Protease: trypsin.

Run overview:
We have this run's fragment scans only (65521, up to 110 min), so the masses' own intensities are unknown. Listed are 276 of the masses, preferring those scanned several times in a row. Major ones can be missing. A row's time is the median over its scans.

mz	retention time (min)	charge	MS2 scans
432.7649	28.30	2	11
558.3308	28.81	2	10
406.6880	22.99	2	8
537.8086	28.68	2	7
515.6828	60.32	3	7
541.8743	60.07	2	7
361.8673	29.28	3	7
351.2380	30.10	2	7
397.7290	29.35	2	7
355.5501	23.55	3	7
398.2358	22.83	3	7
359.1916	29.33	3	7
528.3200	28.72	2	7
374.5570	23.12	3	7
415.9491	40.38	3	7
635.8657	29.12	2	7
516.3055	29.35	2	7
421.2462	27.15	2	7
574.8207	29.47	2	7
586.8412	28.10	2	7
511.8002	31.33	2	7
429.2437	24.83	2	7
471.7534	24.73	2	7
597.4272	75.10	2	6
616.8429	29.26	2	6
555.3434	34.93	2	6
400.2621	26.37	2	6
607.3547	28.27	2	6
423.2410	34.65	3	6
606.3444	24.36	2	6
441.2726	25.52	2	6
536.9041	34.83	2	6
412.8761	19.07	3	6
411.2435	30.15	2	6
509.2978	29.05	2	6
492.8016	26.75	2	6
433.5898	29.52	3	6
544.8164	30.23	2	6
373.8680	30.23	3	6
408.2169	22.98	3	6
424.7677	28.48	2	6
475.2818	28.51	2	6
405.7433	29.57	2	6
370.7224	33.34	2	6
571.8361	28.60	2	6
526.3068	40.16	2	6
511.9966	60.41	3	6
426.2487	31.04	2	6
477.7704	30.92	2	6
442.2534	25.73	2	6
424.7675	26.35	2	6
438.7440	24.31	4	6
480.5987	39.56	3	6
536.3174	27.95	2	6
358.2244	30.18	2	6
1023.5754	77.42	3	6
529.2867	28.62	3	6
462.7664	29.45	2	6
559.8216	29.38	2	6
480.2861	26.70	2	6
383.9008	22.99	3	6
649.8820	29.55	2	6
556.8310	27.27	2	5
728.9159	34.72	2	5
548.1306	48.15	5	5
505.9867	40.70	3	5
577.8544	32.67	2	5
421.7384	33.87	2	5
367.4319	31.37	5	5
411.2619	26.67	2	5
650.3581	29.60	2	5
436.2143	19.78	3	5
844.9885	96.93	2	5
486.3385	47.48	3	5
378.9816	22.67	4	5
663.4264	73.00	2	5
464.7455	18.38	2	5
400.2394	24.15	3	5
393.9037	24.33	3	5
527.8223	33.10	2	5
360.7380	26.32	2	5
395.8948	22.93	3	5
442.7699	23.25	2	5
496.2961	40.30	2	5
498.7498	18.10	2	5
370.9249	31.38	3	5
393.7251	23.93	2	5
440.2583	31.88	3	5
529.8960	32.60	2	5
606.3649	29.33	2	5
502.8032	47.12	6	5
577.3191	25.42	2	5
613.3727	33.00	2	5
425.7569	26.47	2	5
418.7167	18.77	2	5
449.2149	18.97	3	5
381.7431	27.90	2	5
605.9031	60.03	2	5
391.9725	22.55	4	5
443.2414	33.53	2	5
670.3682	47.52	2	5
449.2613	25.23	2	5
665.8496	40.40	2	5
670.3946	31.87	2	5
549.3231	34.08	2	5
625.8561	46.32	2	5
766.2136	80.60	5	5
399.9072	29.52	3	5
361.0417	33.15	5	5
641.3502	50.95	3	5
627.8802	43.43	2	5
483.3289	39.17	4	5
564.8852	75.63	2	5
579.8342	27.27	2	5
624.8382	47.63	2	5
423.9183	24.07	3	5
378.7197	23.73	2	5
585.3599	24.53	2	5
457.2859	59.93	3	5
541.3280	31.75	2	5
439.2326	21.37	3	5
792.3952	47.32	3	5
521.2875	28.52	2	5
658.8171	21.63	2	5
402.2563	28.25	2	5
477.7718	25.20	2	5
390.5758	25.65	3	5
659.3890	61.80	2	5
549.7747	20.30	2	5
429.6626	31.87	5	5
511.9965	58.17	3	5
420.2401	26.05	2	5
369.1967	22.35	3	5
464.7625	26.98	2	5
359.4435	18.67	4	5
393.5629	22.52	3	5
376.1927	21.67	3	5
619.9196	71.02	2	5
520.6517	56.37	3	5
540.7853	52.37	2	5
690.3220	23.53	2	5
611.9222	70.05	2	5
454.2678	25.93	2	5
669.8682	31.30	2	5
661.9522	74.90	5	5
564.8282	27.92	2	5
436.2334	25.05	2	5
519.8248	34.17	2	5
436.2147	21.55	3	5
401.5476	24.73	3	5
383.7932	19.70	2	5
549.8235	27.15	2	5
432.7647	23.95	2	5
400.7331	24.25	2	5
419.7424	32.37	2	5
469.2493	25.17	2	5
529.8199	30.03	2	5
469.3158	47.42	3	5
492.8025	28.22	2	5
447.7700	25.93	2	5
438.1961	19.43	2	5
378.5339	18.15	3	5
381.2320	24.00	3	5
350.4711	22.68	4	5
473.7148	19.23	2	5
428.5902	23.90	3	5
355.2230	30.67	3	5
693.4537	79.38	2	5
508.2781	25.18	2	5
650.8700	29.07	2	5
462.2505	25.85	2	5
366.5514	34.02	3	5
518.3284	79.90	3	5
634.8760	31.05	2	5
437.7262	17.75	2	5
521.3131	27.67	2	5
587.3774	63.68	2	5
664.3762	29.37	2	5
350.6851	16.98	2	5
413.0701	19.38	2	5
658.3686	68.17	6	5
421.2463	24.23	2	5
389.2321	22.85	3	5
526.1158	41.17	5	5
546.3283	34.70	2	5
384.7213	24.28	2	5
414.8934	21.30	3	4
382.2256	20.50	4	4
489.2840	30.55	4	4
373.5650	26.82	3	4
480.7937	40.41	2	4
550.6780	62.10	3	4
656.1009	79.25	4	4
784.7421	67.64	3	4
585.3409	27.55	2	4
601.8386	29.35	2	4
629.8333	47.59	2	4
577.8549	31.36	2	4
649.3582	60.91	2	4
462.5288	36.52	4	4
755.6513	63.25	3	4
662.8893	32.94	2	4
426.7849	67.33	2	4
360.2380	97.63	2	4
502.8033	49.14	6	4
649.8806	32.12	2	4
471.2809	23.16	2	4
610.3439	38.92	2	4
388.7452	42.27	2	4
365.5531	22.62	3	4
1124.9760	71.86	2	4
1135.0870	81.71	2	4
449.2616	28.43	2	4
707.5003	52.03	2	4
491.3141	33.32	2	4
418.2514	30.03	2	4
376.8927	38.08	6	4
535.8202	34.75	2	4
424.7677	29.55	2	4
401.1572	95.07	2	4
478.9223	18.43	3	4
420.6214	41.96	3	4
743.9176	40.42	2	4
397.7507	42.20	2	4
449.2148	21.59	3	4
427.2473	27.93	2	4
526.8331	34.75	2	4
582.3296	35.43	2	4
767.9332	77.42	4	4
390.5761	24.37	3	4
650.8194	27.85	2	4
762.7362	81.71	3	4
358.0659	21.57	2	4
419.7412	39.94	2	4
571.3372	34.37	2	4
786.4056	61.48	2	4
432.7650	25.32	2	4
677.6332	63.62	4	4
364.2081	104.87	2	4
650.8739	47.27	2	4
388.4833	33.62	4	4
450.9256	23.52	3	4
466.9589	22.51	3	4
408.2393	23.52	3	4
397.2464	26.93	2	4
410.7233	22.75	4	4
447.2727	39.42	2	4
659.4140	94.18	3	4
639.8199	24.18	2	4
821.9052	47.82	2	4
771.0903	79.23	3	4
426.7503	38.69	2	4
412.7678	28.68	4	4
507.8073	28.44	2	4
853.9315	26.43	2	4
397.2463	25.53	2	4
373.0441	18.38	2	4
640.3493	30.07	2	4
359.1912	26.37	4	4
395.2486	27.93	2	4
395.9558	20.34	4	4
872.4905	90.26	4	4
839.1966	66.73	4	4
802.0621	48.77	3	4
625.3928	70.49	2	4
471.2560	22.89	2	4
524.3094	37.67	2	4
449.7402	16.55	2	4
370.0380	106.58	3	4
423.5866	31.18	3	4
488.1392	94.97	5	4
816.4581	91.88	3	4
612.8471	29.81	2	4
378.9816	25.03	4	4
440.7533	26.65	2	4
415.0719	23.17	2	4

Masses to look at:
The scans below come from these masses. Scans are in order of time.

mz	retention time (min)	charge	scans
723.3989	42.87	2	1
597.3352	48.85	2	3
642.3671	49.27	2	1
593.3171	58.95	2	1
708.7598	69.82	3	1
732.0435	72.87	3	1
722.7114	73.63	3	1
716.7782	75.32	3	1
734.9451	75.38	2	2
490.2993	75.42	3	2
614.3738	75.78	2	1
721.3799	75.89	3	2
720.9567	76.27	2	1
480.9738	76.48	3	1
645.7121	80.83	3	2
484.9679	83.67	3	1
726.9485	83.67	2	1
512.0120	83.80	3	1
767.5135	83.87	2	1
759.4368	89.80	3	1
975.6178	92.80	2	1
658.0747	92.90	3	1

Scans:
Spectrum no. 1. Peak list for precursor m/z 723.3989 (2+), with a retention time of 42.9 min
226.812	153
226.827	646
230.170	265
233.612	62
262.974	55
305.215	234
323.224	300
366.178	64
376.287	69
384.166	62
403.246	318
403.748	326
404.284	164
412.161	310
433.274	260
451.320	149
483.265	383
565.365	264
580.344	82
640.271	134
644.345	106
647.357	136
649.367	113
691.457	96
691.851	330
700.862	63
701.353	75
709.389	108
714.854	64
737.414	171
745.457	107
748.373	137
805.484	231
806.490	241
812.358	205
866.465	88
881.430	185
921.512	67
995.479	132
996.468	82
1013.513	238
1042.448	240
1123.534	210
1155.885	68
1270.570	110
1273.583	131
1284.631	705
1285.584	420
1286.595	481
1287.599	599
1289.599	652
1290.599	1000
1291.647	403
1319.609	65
Possible sequences: {"[+304.2071]-QFEGDNK[+304.2071]": 0.90}
Labelled peaks: {"565.365": "y2", "433.274": "b1", "1013.513": "y6", "305.215": "whole tag", "881.430": "b5", "737.414": "y4", "451.320": "y1", "995.479": "b6", "709.389": "b3", "866.465": "y5", "580.344": "b2"}

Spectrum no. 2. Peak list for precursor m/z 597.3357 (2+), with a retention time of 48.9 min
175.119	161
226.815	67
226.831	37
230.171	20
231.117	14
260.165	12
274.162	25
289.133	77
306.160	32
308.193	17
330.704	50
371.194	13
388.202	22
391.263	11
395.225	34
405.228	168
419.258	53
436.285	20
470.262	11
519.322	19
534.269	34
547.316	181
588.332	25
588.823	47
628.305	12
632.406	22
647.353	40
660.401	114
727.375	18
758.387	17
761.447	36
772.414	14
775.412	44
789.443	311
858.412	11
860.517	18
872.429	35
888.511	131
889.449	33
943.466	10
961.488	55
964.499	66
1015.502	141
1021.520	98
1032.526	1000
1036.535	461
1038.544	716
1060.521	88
Possible sequences: {"[+304.2071]-NQLEVMR": 0.99}
Labelled peaks: {"789.443": "b4", "547.316": "b2", "405.228": "y3", "175.119": "y1", "888.511": "b5", "660.401": "b3", "289.133": "y2-NH3", "419.258": "b1", "588.823": "precursor-NH3^2+", "775.412": "y6", "647.353": "y5", "761.447": "a4", "534.269": "y4", "306.160": "y2", "588.332": "precursor-H2O^2+", "388.202": "y3-NH3", "632.406": "a3", "519.322": "a2", "860.517": "a5", "758.387": "y6-NH3", "772.414": "b4-NH3", "371.194": "int QLE", "391.263": "a1", "470.262": "int QLEV"}

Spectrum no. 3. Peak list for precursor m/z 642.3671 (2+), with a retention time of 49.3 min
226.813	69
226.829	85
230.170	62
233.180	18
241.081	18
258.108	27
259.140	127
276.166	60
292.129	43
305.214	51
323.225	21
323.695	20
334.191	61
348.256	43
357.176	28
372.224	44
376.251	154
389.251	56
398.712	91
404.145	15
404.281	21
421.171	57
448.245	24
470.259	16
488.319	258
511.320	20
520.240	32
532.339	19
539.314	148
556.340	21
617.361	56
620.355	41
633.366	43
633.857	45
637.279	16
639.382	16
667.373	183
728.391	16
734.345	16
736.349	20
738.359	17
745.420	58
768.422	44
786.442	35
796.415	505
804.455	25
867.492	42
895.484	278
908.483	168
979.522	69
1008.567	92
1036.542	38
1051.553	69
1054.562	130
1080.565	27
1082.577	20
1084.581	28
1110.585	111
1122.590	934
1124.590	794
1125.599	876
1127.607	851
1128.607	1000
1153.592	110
Possible sequences: {"[+304.2071]-AYQEVITR": 0.99}
Labelled peaks: {"796.415": "b4", "895.484": "b5", "488.319": "y4", "667.373": "b3", "908.483": "y7", "376.251": "b1", "539.314": "b2", "259.140": "y2-NH3", "1008.567": "b6", "276.166": "y2", "745.420": "y6", "421.171": "int YQE", "389.251": "y3", "617.361": "y5", "305.214": "whole tag", "633.857": "precursor-NH3^2+", "372.224": "y3-NH3", "768.422": "a4", "633.366": "precursor-H2O^2+", "348.256": "a1", "867.492": "a5", "520.240": "int YQEV", "357.176": "int QEV", "511.320": "a2", "728.391": "y6-NH3", "639.382": "a3", "470.259": "int QEVI"}

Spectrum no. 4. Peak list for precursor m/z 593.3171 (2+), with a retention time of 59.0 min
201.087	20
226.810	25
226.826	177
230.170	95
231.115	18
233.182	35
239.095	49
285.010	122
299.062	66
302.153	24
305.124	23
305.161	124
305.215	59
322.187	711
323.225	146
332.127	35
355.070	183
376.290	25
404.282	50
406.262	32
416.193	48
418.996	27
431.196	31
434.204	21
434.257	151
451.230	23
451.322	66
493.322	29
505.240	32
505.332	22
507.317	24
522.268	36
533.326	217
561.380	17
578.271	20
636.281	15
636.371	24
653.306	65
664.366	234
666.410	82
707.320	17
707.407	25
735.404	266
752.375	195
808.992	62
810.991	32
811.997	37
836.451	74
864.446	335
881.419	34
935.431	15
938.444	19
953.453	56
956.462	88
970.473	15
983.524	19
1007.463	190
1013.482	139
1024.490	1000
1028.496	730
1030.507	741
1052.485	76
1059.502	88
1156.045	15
Possible sequences: {"[+304.2071]-EVMAEFR": 0.99}
Labelled peaks: {"322.187": "y2", "864.446": "b5", "735.404": "b4", "664.366": "b3", "533.326": "b2", "752.375": "y6", "434.257": "b1", "305.161": "y2-NH3", "836.451": "a5", "653.306": "y5", "305.215": "whole tag", "522.268": "y4", "332.127": "int MAE", "505.240": "y4-NH3", "406.262": "a1", "431.196": "int VMAE", "707.407": "a4", "302.153": "int VMA", "636.371": "a3", "451.230": "y3", "505.332": "a2", "434.204": "y3-NH3", "636.281": "y5-NH3"}

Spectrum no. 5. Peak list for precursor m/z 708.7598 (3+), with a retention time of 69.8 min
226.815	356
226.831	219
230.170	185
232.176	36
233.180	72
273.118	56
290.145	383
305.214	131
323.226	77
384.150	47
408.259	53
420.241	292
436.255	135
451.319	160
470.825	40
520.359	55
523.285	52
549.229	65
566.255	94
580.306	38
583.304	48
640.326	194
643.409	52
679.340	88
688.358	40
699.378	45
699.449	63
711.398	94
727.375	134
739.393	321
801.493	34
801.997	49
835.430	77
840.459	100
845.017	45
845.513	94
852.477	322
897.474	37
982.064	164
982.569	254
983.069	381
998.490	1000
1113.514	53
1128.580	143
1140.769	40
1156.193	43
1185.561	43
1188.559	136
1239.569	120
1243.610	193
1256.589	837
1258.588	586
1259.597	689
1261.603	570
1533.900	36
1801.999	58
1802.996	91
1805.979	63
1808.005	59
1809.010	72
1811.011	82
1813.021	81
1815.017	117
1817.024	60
Possible sequences: {"[+304.2071]-MSGFLGSTVGK[+304.2071]K[+304.2071]": 0.90}
Labelled peaks: {"451.319": "y1", "436.255": "b1", "727.375": "b4", "305.214": "whole tag", "840.459": "b5", "699.449": "y8^2+", "520.359": "y4^2+", "408.259": "a1", "523.285": "b2", "801.997": "y10^2+ iso1", "845.017": "y11^2+", "699.378": "a4", "1140.769": "y5", "470.825": "y3^2+", "580.306": "b3", "897.474": "b6", "801.493": "y10^2+"}
Apparently also in the isolation window: [+304.2071]-DYGVLFEDR [z=2] - y2 290.145, y4 566.255, b2 583.304, b3 640.326, y5 679.340, b4 739.393, y7 835.430, b5 852.477, y8 998.490, b7 1128.580, b8 1243.610

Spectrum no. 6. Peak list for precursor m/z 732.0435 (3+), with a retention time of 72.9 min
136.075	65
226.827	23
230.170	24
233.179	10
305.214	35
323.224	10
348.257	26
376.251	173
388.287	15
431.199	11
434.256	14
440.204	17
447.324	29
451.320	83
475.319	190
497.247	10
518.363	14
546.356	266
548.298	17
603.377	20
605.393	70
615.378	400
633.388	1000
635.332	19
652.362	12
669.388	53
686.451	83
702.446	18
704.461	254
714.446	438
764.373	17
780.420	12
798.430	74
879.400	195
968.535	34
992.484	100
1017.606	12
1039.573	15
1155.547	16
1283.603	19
Possible sequences: {"[+304.2071]-ENSEDIYAGIEW[+31.9898]K[+304.2071]": 0.90}
Labelled peaks: {"879.400": "b5", "992.484": "b6", "451.320": "y1", "798.430": "y3", "136.075": "imm(Y)", "669.388": "y2", "305.214": "whole tag", "968.535": "y5", "1283.603": "b9", "635.332": "b3", "548.298": "b2", "764.373": "b4", "1155.547": "b7", "1039.573": "y6", "434.256": "b1", "780.420": "y3-H2O", "652.362": "y2-NH3"}

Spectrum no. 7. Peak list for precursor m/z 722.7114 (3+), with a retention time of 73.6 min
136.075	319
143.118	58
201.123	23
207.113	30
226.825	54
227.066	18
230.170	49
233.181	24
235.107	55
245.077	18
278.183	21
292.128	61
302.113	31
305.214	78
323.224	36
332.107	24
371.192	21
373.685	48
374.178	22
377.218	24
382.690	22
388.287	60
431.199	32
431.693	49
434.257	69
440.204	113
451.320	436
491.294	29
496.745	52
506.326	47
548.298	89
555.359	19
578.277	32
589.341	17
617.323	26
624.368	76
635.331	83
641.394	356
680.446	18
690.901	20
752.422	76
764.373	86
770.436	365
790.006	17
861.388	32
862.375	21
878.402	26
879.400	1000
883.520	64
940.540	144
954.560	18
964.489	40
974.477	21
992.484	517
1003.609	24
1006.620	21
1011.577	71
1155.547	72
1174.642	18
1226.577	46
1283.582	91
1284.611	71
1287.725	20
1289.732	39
Against scan 6, the neutral mass is about 28.00 Da lighter. Shared peaks include that scan's b1, b2, b3, b4, b5, b6, b7 and y1. Shifted by that mass: scan 6's y2 to 641.394, y3 to 770.436, y5 to 940.540, y6 to 1011.577.
Possible sequences: {"[+304.2071]-ENSEDIYAGIEW[+3.9949]K[+304.2071]": 0.90}
Labelled peaks: {"879.400": "b5", "992.484": "b6", "451.320": "y1", "770.436": "y3", "641.394": "y2", "136.075": "imm(Y)", "940.540": "y5", "548.298": "b2", "764.373": "b4", "635.331": "b3", "305.214": "whole tag", "624.368": "y2-NH3", "752.422": "y3-H2O", "1155.547": "b7", "1011.577": "y6", "434.257": "b1", "883.520": "y4", "292.128": "int YAG", "235.107": "int YA", "1226.577": "b8", "964.489": "a6", "861.388": "b5-H2O", "207.113": "int YA-CO", "617.323": "b3-H2O", "332.107": "int SED", "371.192": "int AGIE", "862.375": "b5-NH3", "974.477": "b6-H2O", "1287.725": "y8", "245.077": "int ED", "1174.642": "y7", "227.066": "int ED-H2O"}

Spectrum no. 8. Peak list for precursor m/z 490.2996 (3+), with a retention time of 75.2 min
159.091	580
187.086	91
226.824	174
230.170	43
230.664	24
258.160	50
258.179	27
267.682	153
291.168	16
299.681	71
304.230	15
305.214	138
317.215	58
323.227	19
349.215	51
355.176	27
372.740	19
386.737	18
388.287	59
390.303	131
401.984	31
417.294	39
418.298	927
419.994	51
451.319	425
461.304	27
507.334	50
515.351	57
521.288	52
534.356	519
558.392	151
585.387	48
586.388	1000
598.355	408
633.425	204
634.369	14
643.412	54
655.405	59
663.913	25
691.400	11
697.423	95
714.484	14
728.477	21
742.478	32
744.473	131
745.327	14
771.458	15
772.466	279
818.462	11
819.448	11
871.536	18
Possible sequences: {"[+304.2071]-LPAWVM[+15.9949]K[+304.2071]": 0.99}
Labelled peaks: {"586.388": "b3", "418.298": "b1", "159.091": "imm(W)", "534.356": "y2-CH4SO", "451.319": "y1", "598.355": "y2", "772.466": "b4", "633.425": "y3-CH4SO", "267.682": "y2-CH4SO^2+", "558.392": "a3", "305.214": "whole tag", "390.303": "a1", "744.473": "a4", "697.423": "y3", "299.681": "y2^2+", "317.215": "y3-CH4SO^2+", "515.351": "b2", "349.215": "y3^2+", "355.176": "int PAW", "871.536": "b5", "291.168": "y2-NH3^2+"}

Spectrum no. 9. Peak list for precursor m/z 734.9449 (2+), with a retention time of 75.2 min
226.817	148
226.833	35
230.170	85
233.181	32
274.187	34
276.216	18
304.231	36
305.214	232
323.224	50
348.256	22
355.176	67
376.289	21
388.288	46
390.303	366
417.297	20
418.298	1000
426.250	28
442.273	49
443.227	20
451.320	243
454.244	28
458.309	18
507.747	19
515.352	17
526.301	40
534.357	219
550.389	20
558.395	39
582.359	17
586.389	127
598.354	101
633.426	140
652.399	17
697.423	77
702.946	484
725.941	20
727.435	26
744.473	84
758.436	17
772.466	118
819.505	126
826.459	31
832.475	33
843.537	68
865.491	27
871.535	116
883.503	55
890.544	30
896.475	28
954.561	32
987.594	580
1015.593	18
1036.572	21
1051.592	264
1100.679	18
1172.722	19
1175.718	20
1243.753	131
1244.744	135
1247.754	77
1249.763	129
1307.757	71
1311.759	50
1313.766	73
The same neutral mass as scan 8, in a different charge state and at about the same time. Recurring here: that scan's b1, b2, b3, b4, b5, y1, y2 and y3.
Possible sequences: {"[+304.2071]-LPAWVM[+15.9949]K[+304.2071]": 0.99}
Labelled peaks: {"418.298": "b1", "987.594": "y6-CH4SO", "702.946": "precursor-CH4SO^2+", "390.303": "a1", "1051.592": "y6", "451.320": "y1", "305.214": "whole tag", "534.357": "y2-CH4SO", "633.426": "y3-CH4SO", "586.389": "b3", "819.505": "y4-CH4SO", "772.466": "b4", "871.535": "b5", "598.354": "y2", "744.473": "a4", "697.423": "y3", "843.537": "a5", "355.176": "int PAW", "883.503": "y4", "526.301": "y6^2+", "558.395": "a3", "890.544": "y5-CH4SO", "454.244": "int PAWV", "865.491": "y4-H2O", "725.941": "precursor-H2O^2+", "515.352": "b2"}

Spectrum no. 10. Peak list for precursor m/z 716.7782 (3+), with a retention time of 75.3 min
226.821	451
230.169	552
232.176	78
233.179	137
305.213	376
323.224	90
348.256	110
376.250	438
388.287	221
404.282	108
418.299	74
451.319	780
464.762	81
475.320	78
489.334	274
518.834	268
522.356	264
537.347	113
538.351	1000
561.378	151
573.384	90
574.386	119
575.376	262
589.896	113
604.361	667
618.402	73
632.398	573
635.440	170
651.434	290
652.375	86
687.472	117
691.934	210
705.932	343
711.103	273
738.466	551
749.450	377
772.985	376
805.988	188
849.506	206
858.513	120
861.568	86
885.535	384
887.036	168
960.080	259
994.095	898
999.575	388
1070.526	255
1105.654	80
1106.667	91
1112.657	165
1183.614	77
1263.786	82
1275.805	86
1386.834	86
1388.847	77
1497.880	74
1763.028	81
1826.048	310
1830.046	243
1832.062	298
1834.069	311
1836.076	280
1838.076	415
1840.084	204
Possible sequences: {"[+304.2071]-AIDK[+304.2071]LNFSISK[+304.2071]": 0.99}
Labelled peaks: {"538.351": "y2", "451.319": "y1", "604.361": "b3", "632.398": "b6^2+", "738.466": "y4", "376.250": "b1", "999.575": "y6", "885.535": "y5", "749.450": "b8^2+", "305.213": "whole tag", "772.985": "y8^2+", "705.932": "b7^2+", "651.434": "y3", "489.334": "b2", "711.103": "precursor-NH3^3+", "518.834": "b4^2+", "575.376": "b5^2+", "849.506": "b10^2+", "805.988": "b9^2+", "887.036": "y10^2+", "1112.657": "y7", "348.256": "a1", "1263.786": "b6", "1497.880": "b8"}

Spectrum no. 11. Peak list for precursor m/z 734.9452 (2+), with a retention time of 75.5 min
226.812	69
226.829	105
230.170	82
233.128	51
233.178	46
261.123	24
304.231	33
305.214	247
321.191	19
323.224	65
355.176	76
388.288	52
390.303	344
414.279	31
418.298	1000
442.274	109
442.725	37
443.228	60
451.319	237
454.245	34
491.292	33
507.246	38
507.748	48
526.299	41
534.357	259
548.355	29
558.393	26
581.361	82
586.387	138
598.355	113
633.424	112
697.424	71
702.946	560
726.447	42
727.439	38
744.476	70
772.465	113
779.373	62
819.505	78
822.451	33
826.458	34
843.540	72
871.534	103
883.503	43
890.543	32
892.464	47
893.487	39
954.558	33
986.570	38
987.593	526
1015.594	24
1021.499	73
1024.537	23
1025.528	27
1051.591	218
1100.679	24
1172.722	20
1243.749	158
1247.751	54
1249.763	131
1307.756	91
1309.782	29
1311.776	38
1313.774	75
The same precursor as scan 9 and at about the same time. Shared peaks include scan 9's b4, b5, y1, y2, y3, y4, y6 and y6^2+.
Possible sequences: {"[+304.2071]-LPAWVM[+15.9949]K[+304.2071]": 0.99}
Labelled peaks: {"418.298": "b1", "702.946": "precursor-CH4SO^2+", "987.593": "y6-CH4SO", "390.303": "a1", "534.357": "y2-CH4SO", "305.214": "whole tag", "451.319": "y1", "1051.591": "y6", "586.387": "b3", "772.465": "b4", "598.355": "y2", "633.424": "y3-CH4SO", "871.534": "b5", "819.505": "y4-CH4SO", "355.176": "int PAW", "843.540": "a5", "697.424": "y3", "744.476": "a4", "883.503": "y4", "526.299": "y6^2+", "454.245": "int PAWV", "890.543": "y5-CH4SO", "558.393": "a3"}

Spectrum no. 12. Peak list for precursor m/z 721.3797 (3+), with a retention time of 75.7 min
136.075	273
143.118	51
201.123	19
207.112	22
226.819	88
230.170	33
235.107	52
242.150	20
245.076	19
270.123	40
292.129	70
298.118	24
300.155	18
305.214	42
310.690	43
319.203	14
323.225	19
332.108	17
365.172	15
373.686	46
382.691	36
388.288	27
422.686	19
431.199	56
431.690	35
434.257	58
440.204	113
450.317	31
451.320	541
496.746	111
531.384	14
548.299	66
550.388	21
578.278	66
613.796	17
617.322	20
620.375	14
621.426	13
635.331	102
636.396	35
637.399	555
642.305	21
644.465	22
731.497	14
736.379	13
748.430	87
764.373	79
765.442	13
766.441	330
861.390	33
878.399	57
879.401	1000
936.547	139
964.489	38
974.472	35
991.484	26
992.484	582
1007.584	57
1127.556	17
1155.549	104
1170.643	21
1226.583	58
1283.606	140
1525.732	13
Relative to scan 7, this peptide measures about 4.00 Da lighter. The peaks in common include that scan's b2, b3, b4, b5, b6, b7, b8 and y1. Moved by the same mass: that scan's y2 to 637.399, y3 to 766.441, y5 to 936.547, y6 to 1007.584, y7 to 1170.643.
Possible sequences: {"[+304.2071]-ENSEDIYAGIEWK[+304.2071]": 0.99}
Labelled peaks: {"879.401": "b5", "992.484": "b6", "637.399": "y2", "451.320": "y1", "766.441": "y3", "136.075": "imm(Y)", "1283.606": "b9", "936.547": "y5", "1155.549": "b7", "635.331": "b3", "748.430": "y3-H2O", "764.373": "b4", "292.129": "int YAG", "548.299": "b2", "1226.583": "b8", "434.257": "b1", "1007.584": "y6", "235.107": "int YA", "310.690": "y2-NH3^2+", "305.214": "whole tag", "964.489": "a6", "974.472": "b6-H2O", "861.390": "b5-H2O", "207.112": "int YA-CO", "1170.643": "y7", "242.150": "int AGI", "617.322": "b3-H2O", "245.076": "int ED", "300.155": "int GIE", "1127.556": "a7", "332.108": "int SED", "620.375": "y2-NH3", "319.203": "y2^2+", "736.379": "a4", "1525.732": "b11"}

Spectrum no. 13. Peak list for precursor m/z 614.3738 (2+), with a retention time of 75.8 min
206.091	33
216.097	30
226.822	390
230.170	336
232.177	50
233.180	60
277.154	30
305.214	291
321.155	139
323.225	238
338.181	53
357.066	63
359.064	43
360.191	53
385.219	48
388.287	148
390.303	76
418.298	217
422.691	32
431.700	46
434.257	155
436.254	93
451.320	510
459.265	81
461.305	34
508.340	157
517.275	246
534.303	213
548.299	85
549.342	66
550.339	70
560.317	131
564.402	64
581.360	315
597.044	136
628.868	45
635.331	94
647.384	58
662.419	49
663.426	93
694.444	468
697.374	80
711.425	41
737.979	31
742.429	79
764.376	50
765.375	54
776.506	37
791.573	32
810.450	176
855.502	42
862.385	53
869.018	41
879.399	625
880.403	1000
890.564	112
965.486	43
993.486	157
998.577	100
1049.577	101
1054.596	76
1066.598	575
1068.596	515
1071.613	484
Possible sequences: {"[+304.2071]-LYLPVYR": 0.40}
Labelled peaks: {"694.444": "b3", "581.360": "b2", "305.214": "whole tag", "517.275": "y4-NH3", "418.298": "b1", "534.303": "y4", "810.450": "y6", "321.155": "y2-NH3", "890.564": "b5", "390.303": "a1", "647.384": "y5", "338.181": "y2", "360.191": "int PVY"}

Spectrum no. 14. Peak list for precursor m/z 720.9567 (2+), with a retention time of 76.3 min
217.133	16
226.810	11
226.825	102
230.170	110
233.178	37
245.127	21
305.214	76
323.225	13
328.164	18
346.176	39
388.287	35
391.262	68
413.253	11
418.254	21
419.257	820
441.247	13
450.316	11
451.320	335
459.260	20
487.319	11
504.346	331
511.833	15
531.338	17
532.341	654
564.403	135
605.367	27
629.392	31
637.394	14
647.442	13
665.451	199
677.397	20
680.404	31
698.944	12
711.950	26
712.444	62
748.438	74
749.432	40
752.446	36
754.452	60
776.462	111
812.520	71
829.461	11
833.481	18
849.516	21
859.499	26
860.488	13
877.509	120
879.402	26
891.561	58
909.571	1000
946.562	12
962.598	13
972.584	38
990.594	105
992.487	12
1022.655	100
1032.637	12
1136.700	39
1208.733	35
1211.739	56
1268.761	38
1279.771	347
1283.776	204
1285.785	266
Possible sequences: {"[+304.2071]-NIPFTLK[+304.2071]": 0.99}
Labelled peaks: {"909.571": "y5", "419.257": "b1", "532.341": "b2", "451.320": "y1", "504.346": "a2", "665.451": "y3", "564.403": "y2", "877.509": "b5", "776.462": "b4", "990.594": "b6", "1022.655": "y6", "305.214": "whole tag", "812.520": "y4", "391.262": "a1", "712.444": "precursor-NH3^2+", "891.561": "y5-H2O", "346.176": "int PFT", "972.584": "b6-H2O", "629.392": "b3", "711.950": "precursor-H2O^2+", "859.499": "b5-H2O", "849.516": "a5", "245.127": "int PF", "459.260": "int IPFT", "328.164": "int PFT-H2O", "217.133": "int PF-CO", "511.833": "y6^2+", "647.442": "y3-H2O", "962.598": "a6", "860.488": "b5-NH3"}

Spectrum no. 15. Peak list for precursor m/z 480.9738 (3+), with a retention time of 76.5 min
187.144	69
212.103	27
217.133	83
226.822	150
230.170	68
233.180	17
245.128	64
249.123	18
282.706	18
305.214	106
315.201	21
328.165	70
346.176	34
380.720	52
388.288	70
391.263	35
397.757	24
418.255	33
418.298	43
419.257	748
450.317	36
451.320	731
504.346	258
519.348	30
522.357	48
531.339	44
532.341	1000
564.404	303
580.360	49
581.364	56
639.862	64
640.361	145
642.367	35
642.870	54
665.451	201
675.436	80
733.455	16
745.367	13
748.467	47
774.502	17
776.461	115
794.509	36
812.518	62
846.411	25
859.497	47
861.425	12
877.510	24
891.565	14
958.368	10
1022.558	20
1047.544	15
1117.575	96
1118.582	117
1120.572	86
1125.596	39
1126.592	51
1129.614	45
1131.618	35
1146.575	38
Same neutral mass as scan 14, at another charge and at about the same time. The peaks in common include scan 14's b1, b2, b4, b5, y1, y2, y3 and y4.
Possible sequences: {"[+304.2071]-NIPFTLK[+304.2071]": 0.98}
Labelled peaks: {"532.341": "b2", "419.257": "b1", "451.320": "y1", "564.404": "y2", "504.346": "a2", "665.451": "y3", "776.461": "b4", "305.214": "whole tag", "217.133": "int PF-CO", "328.165": "int PFT-H2O", "245.128": "int PF", "812.518": "y4", "748.467": "a4", "859.497": "b5-H2O", "794.509": "y4-H2O", "391.263": "a1", "346.176": "int PFT", "397.757": "y4-H2O^2+", "877.510": "b5", "249.123": "int FT", "282.706": "y2^2+", "891.565": "y5-H2O"}

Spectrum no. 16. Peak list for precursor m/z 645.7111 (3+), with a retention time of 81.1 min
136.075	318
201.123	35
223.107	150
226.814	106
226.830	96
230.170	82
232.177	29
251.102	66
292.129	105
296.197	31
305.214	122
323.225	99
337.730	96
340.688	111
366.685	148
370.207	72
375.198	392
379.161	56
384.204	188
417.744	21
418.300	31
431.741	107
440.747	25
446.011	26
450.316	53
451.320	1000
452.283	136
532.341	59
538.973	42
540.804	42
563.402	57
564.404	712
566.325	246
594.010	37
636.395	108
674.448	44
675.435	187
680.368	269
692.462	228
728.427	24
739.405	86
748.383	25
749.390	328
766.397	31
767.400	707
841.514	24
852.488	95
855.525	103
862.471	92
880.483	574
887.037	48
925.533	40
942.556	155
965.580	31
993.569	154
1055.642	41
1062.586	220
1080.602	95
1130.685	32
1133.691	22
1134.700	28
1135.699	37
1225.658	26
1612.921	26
Possible sequences: {"[+304.2071]-FNNSLLSYQLK[+304.2071]": 0.99}
Labelled peaks: {"451.320": "y1", "564.404": "y2", "767.400": "b4", "880.483": "b5", "749.390": "b4-H2O", "136.075": "imm(Y)", "680.368": "b3", "566.325": "b2", "692.462": "y3", "1062.586": "b7-H2O", "675.435": "y3-NH3", "942.556": "y5", "993.569": "b6", "223.107": "int SY-CO", "452.283": "b1", "305.214": "whole tag", "292.129": "int YQ", "855.525": "y4", "852.488": "a5", "1080.602": "b7", "862.471": "b5-H2O", "739.405": "a4", "251.102": "int SY", "379.161": "int SYQ", "674.448": "y3-H2O", "1055.642": "y6", "925.533": "y5-NH3", "201.123": "int SL", "1225.658": "b8-H2O"}

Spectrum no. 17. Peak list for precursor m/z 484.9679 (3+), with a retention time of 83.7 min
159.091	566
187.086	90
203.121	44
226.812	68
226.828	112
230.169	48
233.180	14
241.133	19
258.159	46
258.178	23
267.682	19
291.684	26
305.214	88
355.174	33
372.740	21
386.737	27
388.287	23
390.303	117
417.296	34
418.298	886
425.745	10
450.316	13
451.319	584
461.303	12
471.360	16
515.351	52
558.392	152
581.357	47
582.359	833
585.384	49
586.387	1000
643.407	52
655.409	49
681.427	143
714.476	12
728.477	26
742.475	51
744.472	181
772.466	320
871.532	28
Compared with scan 9, the neutral mass is about 15.99 Da lighter. Recurring here: scan 9's b1, b2, b3, b4, b5 and y1. Moved by the same mass: that scan's y2 to 582.359, y3 to 681.427.
Possible sequences: {"[+304.2071]-LPAWVMK[+304.2071]": 0.99}
Labelled peaks: {"586.387": "b3", "418.298": "b1", "582.359": "y2", "451.319": "y1", "159.091": "imm(W)", "772.466": "b4", "744.472": "a4", "558.392": "a3", "681.427": "y3", "390.303": "a1", "305.214": "whole tag", "515.351": "b2", "355.174": "int PAW", "871.532": "b5", "291.684": "y2^2+", "425.745": "y4-NH3^2+"}

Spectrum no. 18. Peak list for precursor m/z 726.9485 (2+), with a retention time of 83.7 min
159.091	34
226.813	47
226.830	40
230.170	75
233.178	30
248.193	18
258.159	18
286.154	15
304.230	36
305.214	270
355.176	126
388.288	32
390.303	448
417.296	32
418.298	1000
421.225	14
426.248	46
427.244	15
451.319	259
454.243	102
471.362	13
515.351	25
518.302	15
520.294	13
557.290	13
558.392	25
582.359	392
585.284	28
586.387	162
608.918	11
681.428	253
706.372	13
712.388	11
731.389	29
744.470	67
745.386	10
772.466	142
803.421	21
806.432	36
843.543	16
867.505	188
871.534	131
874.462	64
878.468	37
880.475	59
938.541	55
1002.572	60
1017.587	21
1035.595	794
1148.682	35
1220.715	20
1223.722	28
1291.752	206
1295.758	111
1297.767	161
The same neutral mass as scan 17, in a different charge state and at about the same time. Shared peaks include scan 17's b1, b2, b3, b4, b5, y1, y2 and y3.
Possible sequences: {"[+304.2071]-LPAWVMK[+304.2071]": 0.99}
Labelled peaks: {"418.298": "b1", "1035.595": "y6", "390.303": "a1", "582.359": "y2", "305.214": "whole tag", "451.319": "y1", "681.428": "y3", "867.505": "y4", "586.387": "b3", "772.466": "b4", "871.534": "b5", "355.176": "int PAW", "454.243": "int PAWV", "744.470": "a4", "1002.572": "b6", "938.541": "y5", "159.091": "imm(W)", "585.284": "int PAWVM", "515.351": "b2", "558.392": "a3", "258.159": "int WV-CO", "843.543": "a5", "286.154": "int WV", "518.302": "y6^2+"}

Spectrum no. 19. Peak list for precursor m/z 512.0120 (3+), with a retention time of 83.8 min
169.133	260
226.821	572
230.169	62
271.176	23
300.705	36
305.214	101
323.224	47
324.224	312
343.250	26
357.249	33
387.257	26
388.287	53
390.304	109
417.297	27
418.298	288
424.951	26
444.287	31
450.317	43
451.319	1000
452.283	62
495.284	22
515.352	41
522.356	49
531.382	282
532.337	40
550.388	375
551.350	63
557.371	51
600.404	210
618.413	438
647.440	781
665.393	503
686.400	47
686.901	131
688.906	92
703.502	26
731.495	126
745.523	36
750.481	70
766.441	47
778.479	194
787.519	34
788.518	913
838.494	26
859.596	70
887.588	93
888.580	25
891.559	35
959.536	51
Possible sequences: {"[+304.2071]-LISLGVPVK[+304.2071]": 0.99}
Labelled peaks: {"451.319": "y1", "788.518": "b5", "647.440": "y3", "618.413": "b3", "550.388": "y2", "324.224": "y3^2+", "418.298": "b1", "531.382": "b2", "600.404": "b3-H2O", "731.495": "b4", "390.304": "a1", "305.214": "whole tag", "887.588": "b6", "859.596": "a6", "703.502": "a4"}

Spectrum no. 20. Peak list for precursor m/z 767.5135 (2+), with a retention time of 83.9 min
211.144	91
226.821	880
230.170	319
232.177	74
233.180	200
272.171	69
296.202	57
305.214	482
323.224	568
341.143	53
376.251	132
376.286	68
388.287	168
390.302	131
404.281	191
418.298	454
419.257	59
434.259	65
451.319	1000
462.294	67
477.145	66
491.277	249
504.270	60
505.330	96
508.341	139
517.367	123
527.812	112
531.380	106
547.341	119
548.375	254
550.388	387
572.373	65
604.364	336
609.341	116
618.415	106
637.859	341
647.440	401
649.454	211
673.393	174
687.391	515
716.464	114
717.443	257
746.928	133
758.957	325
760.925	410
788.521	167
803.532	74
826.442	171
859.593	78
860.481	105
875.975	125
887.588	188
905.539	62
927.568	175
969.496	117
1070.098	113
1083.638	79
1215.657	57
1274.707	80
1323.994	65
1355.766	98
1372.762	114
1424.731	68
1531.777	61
The same neutral mass as scan 19, in a different charge state and at about the same time. Shared peaks include that scan's b1, b2, b3, b5, b6, y1, y2 and y3.
Possible sequences: {"[+304.2071]-LISLGVPVK[+304.2071]": 0.99}
Labelled peaks: {"451.319": "y1", "305.214": "whole tag", "418.298": "b1", "647.440": "y3", "550.388": "y2", "887.588": "b6", "788.521": "b5", "390.302": "a1", "618.415": "b3", "531.380": "b2", "859.593": "a6", "803.532": "y5"}

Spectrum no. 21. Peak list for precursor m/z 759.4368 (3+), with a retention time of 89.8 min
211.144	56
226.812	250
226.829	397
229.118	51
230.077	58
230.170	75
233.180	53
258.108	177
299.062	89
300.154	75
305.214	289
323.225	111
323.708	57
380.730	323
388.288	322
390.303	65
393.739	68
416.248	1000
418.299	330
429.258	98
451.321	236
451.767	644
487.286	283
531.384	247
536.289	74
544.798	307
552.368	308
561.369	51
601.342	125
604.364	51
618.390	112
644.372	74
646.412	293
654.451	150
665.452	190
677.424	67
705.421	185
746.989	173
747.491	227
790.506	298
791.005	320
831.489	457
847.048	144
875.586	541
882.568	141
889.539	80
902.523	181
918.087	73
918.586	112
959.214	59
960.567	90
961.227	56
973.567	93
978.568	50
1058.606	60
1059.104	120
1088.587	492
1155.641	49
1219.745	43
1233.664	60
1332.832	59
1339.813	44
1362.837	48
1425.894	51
Possible sequences: {"[+304.2071]-LLDNAAADLAAISGQK[+304.2071]P": 0.85}
Labelled peaks: {"1088.587": "b8", "831.489": "b5", "418.299": "b1", "646.412": "b3", "305.214": "whole tag", "531.384": "b2", "902.523": "b6", "973.567": "b7", "390.303": "a1", "1058.606": "y8-NH3"}

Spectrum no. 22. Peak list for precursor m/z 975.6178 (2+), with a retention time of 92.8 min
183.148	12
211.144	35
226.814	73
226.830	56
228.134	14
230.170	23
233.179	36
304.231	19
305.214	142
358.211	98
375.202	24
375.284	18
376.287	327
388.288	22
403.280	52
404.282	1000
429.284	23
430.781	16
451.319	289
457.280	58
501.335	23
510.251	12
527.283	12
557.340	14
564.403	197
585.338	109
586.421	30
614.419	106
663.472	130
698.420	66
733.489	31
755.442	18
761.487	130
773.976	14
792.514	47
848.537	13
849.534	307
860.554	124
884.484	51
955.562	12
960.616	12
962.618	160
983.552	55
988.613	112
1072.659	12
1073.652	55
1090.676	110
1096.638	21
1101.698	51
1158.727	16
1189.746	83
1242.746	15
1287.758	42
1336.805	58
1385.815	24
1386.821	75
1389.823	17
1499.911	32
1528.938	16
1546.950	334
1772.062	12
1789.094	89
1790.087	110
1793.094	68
Possible sequences: {"[+304.2071]-VPLFVQIGEVIK[+304.2071]": 0.99}
Labelled peaks: {"404.282": "b1", "1546.950": "y11", "376.287": "a1", "849.534": "y5", "451.319": "y1", "564.403": "y2", "962.618": "y6", "305.214": "whole tag", "663.472": "y3", "761.487": "b4", "860.554": "b5", "988.613": "b6", "1090.676": "y7", "585.338": "int PLFVQ", "614.419": "b3", "358.211": "int PLF", "1189.746": "y8", "1386.821": "b10", "698.420": "int PLFVQI", "1336.805": "y9", "457.280": "int PLFV", "1073.652": "y7-NH3", "1101.698": "b7", "792.514": "y4", "1287.758": "b9", "211.144": "int PL", "1499.911": "b11", "733.489": "a4", "586.421": "a3", "375.202": "int FVQ", "501.335": "b2", "1528.938": "y11-H2O", "1158.727": "b8", "228.134": "int VQ", "773.976": "y11^2+", "183.148": "int PL-CO", "960.616": "a6", "1072.659": "y7-H2O"}

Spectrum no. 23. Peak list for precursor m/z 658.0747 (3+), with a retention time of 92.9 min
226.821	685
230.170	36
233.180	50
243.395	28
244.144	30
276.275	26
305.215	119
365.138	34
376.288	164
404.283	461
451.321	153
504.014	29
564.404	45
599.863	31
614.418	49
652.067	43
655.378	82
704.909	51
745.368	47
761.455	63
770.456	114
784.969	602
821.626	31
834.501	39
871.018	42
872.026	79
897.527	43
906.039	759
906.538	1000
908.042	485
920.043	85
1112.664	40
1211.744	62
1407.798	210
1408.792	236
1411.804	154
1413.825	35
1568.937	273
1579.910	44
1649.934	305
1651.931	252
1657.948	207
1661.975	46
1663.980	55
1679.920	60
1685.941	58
Relative to scan 22, the neutral mass is about 21.98 Da heavier. The peaks in common include scan 22's b1, b3, y1 and y2. Shifted by that mass, divided by the ion's charge: that scan's y7 to 1112.664, y8 to 1211.744, y11 to 1568.937, y11^2+ to 784.969.
Possible sequences: {"[+304.2071]-VPLFVQIGEVIK[+304.2071], carrying a sodium ion in place of a proton (+21.982 Da) at an undetermined site": 0.90}
Labelled peaks: {"784.969": "y11^2+", "404.283": "b1", "1568.937": "y11", "376.288": "a1", "451.321": "y1", "305.215": "whole tag", "1211.744": "y8", "614.418": "b3", "564.404": "y2", "652.067": "precursor-H2O^3+", "1112.664": "y7"}

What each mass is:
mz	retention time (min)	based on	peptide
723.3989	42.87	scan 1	[+304.2071]-QFEGDNK[+304.2071]
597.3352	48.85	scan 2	[+304.2071]-NQLEVMR
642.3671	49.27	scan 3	[+304.2071]-AYQEVITR
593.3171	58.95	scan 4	[+304.2071]-EVMAEFR
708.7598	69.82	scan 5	[+304.2071]-MSGFLGSTVGK[+304.2071]K[+304.2071]
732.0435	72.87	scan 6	[+304.2071]-ENSEDIYAGIEW[+31.9898]K[+304.2071]
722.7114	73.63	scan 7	[+304.2071]-ENSEDIYAGIEW[+3.9949]K[+304.2071]
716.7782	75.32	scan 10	[+304.2071]-AIDK[+304.2071]LNFSISK[+304.2071]
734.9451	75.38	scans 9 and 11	[+304.2071]-LPAWVM[+15.9949]K[+304.2071]
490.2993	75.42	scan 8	[+304.2071]-LPAWVM[+15.9949]K[+304.2071]
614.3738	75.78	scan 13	[+304.2071]-LYLPVYR (only a guess)
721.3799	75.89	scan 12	[+304.2071]-ENSEDIYAGIEWK[+304.2071]
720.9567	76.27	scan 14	[+304.2071]-NIPFTLK[+304.2071]
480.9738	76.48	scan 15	[+304.2071]-NIPFTLK[+304.2071]
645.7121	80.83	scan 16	[+304.2071]-FNNSLLSYQLK[+304.2071]
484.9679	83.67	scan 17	[+304.2071]-LPAWVMK[+304.2071]
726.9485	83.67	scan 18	[+304.2071]-LPAWVMK[+304.2071]
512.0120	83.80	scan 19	[+304.2071]-LISLGVPVK[+304.2071]
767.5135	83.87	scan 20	[+304.2071]-LISLGVPVK[+304.2071]
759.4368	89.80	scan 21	[+304.2071]-LLDNAAADLAAISGQK[+304.2071]P
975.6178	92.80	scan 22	[+304.2071]-VPLFVQIGEVIK[+304.2071]
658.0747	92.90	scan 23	[+304.2071]-VPLFVQIGEVIK[+304.2071] plus a sodium ion in place of a proton (+21.982 Da), site not determined